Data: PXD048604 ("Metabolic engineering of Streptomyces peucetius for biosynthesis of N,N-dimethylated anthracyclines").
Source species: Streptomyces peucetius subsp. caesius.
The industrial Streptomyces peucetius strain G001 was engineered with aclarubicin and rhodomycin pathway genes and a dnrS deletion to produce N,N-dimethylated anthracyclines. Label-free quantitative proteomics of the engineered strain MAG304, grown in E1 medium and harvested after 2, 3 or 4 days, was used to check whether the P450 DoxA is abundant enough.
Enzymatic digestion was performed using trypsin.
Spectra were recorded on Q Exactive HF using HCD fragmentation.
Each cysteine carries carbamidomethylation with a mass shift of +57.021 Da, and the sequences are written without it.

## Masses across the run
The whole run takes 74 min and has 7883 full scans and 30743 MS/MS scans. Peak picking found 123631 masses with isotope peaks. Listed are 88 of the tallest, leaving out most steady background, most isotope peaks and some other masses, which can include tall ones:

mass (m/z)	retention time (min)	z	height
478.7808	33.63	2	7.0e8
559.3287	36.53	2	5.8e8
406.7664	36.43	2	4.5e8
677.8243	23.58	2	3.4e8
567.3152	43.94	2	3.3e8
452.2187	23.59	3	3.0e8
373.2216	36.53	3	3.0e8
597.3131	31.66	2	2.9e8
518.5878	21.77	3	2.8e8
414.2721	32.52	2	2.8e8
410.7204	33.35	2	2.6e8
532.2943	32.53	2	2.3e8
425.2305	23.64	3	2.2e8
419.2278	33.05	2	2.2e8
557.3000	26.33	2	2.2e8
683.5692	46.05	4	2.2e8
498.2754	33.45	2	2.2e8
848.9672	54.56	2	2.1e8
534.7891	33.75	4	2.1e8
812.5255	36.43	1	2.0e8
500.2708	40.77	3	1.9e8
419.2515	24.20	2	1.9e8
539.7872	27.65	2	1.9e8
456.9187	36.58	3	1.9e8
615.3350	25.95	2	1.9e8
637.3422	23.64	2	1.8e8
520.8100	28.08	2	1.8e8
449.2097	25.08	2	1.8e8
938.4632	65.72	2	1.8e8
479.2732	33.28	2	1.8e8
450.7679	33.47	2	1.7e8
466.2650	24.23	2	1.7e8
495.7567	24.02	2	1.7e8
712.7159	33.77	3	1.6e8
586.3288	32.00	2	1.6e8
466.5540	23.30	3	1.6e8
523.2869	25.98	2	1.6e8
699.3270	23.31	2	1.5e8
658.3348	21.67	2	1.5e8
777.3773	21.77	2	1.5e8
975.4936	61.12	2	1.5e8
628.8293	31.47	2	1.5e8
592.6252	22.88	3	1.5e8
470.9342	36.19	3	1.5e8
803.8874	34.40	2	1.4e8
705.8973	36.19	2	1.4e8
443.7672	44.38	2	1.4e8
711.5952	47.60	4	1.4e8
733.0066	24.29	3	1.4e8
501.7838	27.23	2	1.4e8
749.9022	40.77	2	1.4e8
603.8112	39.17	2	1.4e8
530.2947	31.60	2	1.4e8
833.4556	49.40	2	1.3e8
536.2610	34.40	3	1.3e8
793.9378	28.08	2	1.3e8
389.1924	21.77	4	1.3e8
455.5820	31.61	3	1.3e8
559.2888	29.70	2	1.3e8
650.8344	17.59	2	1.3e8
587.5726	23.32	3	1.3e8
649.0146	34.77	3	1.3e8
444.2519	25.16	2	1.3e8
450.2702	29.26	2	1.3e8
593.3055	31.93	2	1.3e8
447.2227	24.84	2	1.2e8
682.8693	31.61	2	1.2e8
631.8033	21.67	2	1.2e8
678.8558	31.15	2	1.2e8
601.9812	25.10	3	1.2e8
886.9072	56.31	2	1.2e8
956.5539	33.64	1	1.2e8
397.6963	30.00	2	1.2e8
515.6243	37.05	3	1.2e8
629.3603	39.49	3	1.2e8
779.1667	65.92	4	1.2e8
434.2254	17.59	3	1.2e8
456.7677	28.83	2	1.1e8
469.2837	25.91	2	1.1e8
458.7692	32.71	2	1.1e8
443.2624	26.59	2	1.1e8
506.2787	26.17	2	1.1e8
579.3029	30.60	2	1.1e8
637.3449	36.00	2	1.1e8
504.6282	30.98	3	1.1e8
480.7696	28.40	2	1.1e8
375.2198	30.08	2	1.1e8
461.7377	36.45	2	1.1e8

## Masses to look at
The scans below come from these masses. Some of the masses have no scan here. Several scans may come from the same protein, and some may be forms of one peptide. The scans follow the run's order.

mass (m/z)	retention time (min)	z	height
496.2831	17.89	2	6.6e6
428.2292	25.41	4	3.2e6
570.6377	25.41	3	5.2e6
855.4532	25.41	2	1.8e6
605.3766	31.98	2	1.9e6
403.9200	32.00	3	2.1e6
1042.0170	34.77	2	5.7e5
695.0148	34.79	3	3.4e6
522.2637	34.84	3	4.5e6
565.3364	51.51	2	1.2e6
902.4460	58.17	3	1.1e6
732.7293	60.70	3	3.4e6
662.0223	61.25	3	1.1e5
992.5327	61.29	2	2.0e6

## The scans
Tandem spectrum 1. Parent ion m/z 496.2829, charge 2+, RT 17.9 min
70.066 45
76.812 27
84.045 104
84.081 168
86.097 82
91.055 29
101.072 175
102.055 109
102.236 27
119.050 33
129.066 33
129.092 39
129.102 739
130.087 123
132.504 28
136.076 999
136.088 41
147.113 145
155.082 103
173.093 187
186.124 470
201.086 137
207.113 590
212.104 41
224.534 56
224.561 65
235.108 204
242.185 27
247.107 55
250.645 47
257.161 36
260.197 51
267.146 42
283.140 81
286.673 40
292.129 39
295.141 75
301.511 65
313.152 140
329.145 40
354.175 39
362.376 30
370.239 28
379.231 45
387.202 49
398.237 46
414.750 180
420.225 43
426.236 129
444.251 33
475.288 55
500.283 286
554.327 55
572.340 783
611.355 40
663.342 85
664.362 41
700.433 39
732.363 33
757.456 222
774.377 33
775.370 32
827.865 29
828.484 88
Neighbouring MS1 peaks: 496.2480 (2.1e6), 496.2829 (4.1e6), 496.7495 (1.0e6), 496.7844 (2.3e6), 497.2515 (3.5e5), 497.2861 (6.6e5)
Fragment annotation: 136.08: Y immonium, 572.34: y5, 129.10: y1-18, 207.11: a2, 186.12: int. GK, 757.46: y7, 235.11: b2, 414.75: y8^2, 101.07: Q immonium, 84.08: K-17 immonium, 147.11: y1, 313.15: int. PSQ, 426.24: int. PSQL, 130.09: y1-17, 84.05: Q-17 immonium, 86.10: L/I immonium, 295.14: int. PSQ-18, 554.33: y5-18, 475.29: y4, 260.20: y2, 379.23: y7^2, 70.07: P immonium, 420.23: b4, 286.67: y5^2, 292.13: b3, 700.43: y6, 257.16: int. AGK, 732.36: b7, 129.07: int. AG, 242.19: y2-18
Call: YAGKPSQLK, very strong

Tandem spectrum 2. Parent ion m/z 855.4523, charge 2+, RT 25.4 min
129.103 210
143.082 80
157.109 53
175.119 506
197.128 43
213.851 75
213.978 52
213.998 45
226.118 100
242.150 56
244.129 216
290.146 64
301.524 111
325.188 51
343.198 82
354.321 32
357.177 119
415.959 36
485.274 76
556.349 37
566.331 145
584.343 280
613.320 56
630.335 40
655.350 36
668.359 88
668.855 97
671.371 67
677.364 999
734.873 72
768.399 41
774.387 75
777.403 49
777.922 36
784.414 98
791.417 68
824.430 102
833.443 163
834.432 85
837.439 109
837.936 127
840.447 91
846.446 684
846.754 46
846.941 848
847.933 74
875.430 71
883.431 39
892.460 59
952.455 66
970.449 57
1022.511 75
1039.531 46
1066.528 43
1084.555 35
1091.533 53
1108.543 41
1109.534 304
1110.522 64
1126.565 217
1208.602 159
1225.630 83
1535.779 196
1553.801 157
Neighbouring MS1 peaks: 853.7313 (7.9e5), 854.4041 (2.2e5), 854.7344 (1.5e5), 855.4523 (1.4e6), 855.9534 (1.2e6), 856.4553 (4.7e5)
Fragment annotation: 677.36: y13^2, 846.94: precursor-17^2, 846.45: precursor-18^2, 175.12: y1, 1109.53: y11-17, 584.34: b6, 1126.57: y11, 244.13: int. DK, 1535.78: b16, 1208.60: y12-17, 566.33: b6-18, 357.18: b4, 784.41: y15^2, 668.86: y13-17^2, 668.36: y13-18^2, 1225.63: y12, 343.20: int. VDK, 143.08: b2, 485.27: b5, 1022.51: y10-17, 774.39: y8-17, 734.87: y14^2, 875.43: y9-17, 791.42: y8, 671.37: b7, 892.46: y9, 242.15: b3, 613.32: y12^2, 157.11: y1-18, 1039.53: y10, 768.40: b16^2, 1108.54: y11-18, 630.34: y6-17, 556.35: a6
Call: AAVDKVSFTGSSATGRR, very strong

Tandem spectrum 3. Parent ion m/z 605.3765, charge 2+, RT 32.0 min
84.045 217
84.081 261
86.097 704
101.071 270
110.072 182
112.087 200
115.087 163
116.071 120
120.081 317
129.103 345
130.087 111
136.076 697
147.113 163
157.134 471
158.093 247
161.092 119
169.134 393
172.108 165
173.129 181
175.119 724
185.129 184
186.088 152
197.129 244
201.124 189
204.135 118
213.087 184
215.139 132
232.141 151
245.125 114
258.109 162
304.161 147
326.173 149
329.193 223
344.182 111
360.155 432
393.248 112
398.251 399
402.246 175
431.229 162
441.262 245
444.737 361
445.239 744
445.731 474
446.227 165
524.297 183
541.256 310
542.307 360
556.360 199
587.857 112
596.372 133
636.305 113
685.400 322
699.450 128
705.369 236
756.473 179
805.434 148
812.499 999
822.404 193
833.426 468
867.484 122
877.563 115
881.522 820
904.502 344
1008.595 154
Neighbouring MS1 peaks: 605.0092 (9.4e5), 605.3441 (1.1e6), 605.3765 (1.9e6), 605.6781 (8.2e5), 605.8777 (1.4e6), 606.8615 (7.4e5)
Fragment annotation: 812.50: y8, 175.12: y1, 86.10: L/I immonium, 157.13: a2, 398.25: b4, 158.09: y1-17, 112.09: R-17 immonium, 185.13: b2, 1008.60: y10-17, 596.37: precursor-18^2, 877.56: b9, 245.13: y2-17
Call: ALGRPVLVAASR, strong
Likely co-fragmented peptide: RVGGATYQVPVEVKPGR/3 at m/z 605.01, with 232.14: y2, 329.19: y3, 542.31: b6, 556.36: y5, 685.40: y6, 705.37: b7, 833.43: b8, 881.52: y8

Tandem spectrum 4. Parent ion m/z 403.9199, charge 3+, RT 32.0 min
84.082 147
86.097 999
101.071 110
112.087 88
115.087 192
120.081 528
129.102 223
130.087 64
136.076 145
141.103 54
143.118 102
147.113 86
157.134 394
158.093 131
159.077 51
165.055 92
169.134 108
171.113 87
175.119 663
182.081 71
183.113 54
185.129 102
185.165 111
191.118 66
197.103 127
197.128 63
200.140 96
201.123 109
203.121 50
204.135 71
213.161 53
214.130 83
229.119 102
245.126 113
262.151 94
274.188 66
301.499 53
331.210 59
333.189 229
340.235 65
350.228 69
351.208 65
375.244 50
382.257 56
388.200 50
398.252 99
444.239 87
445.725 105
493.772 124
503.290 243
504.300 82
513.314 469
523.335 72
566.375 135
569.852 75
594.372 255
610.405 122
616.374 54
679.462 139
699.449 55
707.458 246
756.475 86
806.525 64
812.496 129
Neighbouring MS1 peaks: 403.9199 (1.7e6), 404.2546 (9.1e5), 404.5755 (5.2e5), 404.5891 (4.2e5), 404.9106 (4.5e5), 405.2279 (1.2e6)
Same neutral mass as scan 3, at another charge and at about the same time. Shared peaks include scan 3's b2, b4, y1 and y8.
Fragment annotation: 86.10: L/I immonium, 175.12: y1, 513.31: y10^2, 157.13: a2, 594.37: b6, 707.46: b7, 503.29: y5, 333.19: y3, 679.46: a7, 566.38: a6, 158.09: y1-17, 812.50: y8, 245.13: y2-17, 185.17: int. VL-28, 169.13: int. PV-28, 185.13: b2, 143.12: int. LG-28, 398.25: b4, 262.15: y2, 112.09: R-17 immonium, 171.11: int. LG, 214.13: int. GR, 504.30: y10-18^2, 569.85: y11^2, 191.12: b4-17^2, 806.53: b8, 197.13: int. PV, 616.37: y6, 213.16: int. VL, 159.08: int. AS
Call: ALGRPVLVAASR, very strong

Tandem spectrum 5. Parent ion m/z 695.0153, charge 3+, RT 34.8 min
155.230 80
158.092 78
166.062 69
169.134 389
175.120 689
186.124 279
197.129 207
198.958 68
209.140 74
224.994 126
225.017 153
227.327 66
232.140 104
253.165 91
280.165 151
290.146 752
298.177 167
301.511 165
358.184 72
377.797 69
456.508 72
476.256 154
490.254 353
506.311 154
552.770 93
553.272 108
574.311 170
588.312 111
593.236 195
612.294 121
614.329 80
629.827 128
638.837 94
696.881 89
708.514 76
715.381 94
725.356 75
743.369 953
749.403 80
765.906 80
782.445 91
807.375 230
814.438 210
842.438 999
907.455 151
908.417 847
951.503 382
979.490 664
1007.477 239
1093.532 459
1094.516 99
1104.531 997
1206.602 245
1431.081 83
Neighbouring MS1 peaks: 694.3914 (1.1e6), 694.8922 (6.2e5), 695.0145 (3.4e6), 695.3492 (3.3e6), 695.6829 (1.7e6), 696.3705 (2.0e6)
Fragment annotation: 842.44: b8, 1104.53: y10, 743.37: b7, 908.42: y8, 290.15: y2, 175.12: y1, 979.49: b9, 169.13: int. PV-28, 951.50: a9, 490.25: b9^2, 1007.48: y9, 807.38: y7, 814.44: a8, 197.13: int. PV, 593.24: y5, 298.18: int. PVT, 280.17: int. PVT-18, 629.83: b12-18^2, 612.29: y11-18^2, 588.31: b11^2, 553.27: y10^2 isotope, 638.84: b12^2, 552.77: y10^2, 253.17: b2-17, 614.33: b6, 765.91: b15-17^2, 158.09: y1-17, 725.36: b7-18
Call: LRESGAEVHPVTLTGMDDR, very strong

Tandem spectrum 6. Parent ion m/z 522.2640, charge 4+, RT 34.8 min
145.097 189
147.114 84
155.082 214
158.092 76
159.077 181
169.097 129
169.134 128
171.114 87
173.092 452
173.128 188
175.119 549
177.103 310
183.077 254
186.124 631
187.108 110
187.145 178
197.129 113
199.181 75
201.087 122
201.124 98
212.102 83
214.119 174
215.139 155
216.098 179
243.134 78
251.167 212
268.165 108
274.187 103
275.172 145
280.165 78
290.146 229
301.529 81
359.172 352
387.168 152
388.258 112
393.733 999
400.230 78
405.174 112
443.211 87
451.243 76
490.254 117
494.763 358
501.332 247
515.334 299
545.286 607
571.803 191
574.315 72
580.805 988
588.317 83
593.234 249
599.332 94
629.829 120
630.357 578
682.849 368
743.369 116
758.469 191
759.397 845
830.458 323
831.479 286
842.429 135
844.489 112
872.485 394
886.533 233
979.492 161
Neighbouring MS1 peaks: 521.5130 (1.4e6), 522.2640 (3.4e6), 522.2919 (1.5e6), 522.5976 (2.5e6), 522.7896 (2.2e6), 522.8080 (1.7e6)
Fragment annotation: 175.12: y1, 593.23: y5, 290.15: y2, 979.49: b9, 387.17: y3-18, 842.43: b8, 629.83: b12-18^2, 490.25: b9^2, 743.37: b7, 405.17: y3, 588.32: b11^2, 158.09: y1-17
Call: LRESGAEVHPVTLTGMDDR at M+3, strong

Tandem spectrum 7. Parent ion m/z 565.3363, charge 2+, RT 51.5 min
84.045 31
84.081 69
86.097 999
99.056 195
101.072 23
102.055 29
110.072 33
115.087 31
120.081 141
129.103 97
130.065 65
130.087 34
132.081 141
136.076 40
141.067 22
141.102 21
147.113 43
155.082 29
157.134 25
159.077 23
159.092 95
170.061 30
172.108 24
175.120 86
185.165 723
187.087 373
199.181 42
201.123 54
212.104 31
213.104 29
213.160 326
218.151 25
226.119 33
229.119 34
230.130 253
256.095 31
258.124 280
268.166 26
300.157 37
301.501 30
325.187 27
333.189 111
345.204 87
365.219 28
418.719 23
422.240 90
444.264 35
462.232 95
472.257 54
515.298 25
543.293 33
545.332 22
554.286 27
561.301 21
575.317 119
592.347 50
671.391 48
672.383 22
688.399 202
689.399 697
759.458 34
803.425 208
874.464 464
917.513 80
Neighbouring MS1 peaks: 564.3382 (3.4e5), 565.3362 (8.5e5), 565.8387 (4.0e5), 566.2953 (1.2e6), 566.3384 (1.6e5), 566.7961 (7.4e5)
Fragment annotation: 86.10: L/I immonium, 185.17: a2, 689.40: y7, 213.16: b2, 120.08: F immonium, 575.32: y6-17, 129.10: y1-18, 422.24: y4, 345.20: y7^2, 917.51: y9, 84.08: K-17 immonium, 472.26: int. PGLGF, 201.12: y2-17, 592.35: y6, 147.11: y1, 229.12: int. ID, 130.09: y1-17, 543.29: int. PGLGFA, 155.08: int. PG, 365.22: y3, 325.19: int. PGLG, 268.17: y5^2, 218.15: y2
Call: IVIDPGLGFAK, very strong
Likely co-fragmented peptide: AWADLLEGTR/2 at m/z 566.30, with 175.12: y1, 258.12: b2, 333.19: y3, 462.23: y4, 688.40: y6, 803.43: y7, 874.46: y8

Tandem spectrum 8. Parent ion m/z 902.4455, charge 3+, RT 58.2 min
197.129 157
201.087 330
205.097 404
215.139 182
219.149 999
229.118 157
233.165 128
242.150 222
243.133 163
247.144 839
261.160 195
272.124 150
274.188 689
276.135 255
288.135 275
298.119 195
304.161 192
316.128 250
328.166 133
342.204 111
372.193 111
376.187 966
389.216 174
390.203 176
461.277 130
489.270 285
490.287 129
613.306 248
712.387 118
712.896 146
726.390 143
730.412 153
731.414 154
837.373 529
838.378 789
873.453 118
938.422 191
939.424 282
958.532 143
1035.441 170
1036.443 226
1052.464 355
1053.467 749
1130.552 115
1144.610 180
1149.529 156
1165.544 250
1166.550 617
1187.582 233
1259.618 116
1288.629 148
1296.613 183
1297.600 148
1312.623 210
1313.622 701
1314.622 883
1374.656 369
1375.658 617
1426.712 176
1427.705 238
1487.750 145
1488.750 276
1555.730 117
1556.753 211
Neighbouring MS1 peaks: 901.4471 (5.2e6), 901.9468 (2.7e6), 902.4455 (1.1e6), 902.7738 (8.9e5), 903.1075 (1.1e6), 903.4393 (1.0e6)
Fragment annotation: none
Call: no peptide assigned
Part of the spectrum fits: GFAEAESDGIIQISTGGAEFLGGQHSK/3 at m/z 902.77, with 205.10: b2, 276.14: b3, 613.31: y6, 726.39: y7, 873.45: y8, 1130.55: y11, 1187.58: y12, 1288.63: y13, 1375.66: y14, 1488.75: y15

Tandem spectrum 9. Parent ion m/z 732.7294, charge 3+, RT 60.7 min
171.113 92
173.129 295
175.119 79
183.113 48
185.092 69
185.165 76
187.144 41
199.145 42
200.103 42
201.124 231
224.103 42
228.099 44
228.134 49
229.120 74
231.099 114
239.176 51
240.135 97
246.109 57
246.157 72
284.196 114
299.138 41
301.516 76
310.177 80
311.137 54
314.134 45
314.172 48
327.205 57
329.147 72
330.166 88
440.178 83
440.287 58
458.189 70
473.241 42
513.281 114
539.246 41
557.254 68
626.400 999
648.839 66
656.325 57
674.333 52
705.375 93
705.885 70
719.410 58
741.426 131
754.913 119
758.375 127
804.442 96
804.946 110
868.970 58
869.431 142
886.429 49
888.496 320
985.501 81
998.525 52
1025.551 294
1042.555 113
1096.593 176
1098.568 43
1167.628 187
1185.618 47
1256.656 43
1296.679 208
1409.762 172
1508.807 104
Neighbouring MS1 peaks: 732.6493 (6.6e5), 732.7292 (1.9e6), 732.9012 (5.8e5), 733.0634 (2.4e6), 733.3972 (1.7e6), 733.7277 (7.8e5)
Fragment annotation: 626.40: y6, 888.50: y8, 173.13: a2, 1025.55: y9, 201.12: b2, 1296.68: y12, 1167.63: y11, 1096.59: y10, 1409.76: y13, 741.43: y7, 754.91: y14^2, 284.20: int. VAI, 513.28: y9^2, 231.10: int. TE, 804.95: y15^2 isotope, 1508.81: y14, 240.14: b3-18, 804.44: y15^2, 705.38: y13^2, 171.11: int. VA, 330.17: int. TEV, 175.12: y1, 229.12: int. EV, 246.16: y2, 648.84: y12^2, 868.97: y16^2, 246.11: int. SGT, 998.53: y19^2, 314.17: int. IEA, 183.11: b2-18, 228.10: int. SGT-18, 199.15: int. VV
Call: ISGTTEVVIEAAHFDPVAIAR, very strong

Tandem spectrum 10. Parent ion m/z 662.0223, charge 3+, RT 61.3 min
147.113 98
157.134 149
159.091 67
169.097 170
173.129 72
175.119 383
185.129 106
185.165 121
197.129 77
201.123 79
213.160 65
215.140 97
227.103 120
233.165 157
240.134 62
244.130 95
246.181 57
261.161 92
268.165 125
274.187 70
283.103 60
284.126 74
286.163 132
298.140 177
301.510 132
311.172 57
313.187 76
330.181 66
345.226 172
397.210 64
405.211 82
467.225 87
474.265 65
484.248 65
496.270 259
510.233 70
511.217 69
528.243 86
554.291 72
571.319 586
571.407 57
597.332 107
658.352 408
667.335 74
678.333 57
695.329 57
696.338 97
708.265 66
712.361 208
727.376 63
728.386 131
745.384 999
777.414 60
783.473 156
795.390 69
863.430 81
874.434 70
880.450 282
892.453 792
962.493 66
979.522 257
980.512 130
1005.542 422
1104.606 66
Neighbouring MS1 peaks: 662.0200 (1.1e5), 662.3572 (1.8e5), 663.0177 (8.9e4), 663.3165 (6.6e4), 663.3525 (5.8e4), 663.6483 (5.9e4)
Fragment annotation: 745.38: y7, 892.45: y8, 571.32: y5, 1005.54: y9, 658.35: y6, 175.12: y1, 880.45: b9, 979.52: b10, 712.36: b7, 298.14: int. PEA, 345.23: y3, 169.10: int. PA, 233.17: int. LF-28, 157.13: a2, 286.16: y5^2, 268.17: int. PAV, 185.17: int. VL-28, 227.10: int. PE, 597.33: b6, 185.13: b2, 261.16: int. LF, 467.23: b5-17, 863.43: b9-17, 313.19: b3, 284.13: int. DPA, 554.29: y5-17, 874.43: y8-18, 274.19: y2, 1104.61: y10, 962.49: b10-17, 484.25: b5, 213.16: int. VL, 474.27: y4, 397.21: int. LDPA, 727.38: y7-18, 695.33: b7-17
Call: ALQGNLDPAVLFSSPEAVR, very strong

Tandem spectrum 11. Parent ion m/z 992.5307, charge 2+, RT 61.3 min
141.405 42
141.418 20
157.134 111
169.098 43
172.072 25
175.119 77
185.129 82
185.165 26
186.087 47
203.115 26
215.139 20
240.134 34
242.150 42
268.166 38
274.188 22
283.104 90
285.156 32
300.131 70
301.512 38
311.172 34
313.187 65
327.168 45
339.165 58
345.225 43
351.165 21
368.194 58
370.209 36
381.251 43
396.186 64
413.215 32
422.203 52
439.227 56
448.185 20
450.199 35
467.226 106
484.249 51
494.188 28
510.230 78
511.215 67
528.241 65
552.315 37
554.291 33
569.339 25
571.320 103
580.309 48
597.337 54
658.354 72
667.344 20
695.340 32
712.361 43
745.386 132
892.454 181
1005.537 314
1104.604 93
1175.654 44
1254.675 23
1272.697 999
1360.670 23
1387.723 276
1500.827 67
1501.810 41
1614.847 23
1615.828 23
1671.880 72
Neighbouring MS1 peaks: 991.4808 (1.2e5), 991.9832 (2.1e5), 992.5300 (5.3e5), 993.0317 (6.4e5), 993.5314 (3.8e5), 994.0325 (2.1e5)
The same neutral mass as scan 10, at another charge and at about the same time. Shared peaks include scan 10's y2, y3, y5, y6, y7, y8, y9 and y10.
Fragment annotation: 1272.70: y12, 1005.54: y9, 1387.72: y13, 892.45: y8, 745.39: y7, 157.13: a2, 467.23: b5-17, 571.32: y5, 1104.60: y10, 185.13: b2, 175.12: y1, 1671.88: y16, 658.35: y6, 300.13: int. QGN, 313.19: b3, 597.34: b6, 484.25: b5, 580.31: b6-17, 186.09: int. QG, 1175.65: y11, 712.36: b7, 381.25: int. PAVL, 345.23: y3, 169.10: int. PA, 242.15: int. LQ, 268.17: int. PAV, 370.21: b4, 554.29: y5-17, 413.22: int. LQGN, 695.34: b7-17, 285.16: int. GNL, 569.34: a6, 172.07: int. GN, 1254.68: y12-18, 1614.85: y15, 274.19: y2
Call: ALQGNLDPAVLFSSPEAVR, very strong

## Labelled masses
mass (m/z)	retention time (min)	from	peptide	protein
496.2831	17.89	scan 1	YAGKPSQLK	-
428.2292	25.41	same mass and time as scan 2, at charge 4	AAVDKVSFTGSSATGRR	-
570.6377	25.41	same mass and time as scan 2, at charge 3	AAVDKVSFTGSSATGRR	-
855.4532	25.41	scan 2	AAVDKVSFTGSSATGRR	-
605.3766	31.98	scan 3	ALGRPVLVAASR	folP
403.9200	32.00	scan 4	ALGRPVLVAASR	folP
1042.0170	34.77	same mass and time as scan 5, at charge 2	LRESGAEVHPVTLTGMDDR	-
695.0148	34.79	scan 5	LRESGAEVHPVTLTGMDDR	-
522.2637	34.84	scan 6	LRESGAEVHPVTLTGMDDR at M+3	-
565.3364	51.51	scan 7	IVIDPGLGFAK	folP
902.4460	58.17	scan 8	unlabelled	-
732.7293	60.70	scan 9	ISGTTEVVIEAAHFDPVAIAR	-
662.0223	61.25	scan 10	ALQGNLDPAVLFSSPEAVR	-
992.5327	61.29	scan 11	ALQGNLDPAVLFSSPEAVR	-

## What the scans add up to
- Scans 3, 4 and 7: 2 peptides of Dihydropteroate synthase (folP, A0ABY6IA65). These scans cover residues 186-196 and 213-224 of its 285 residues.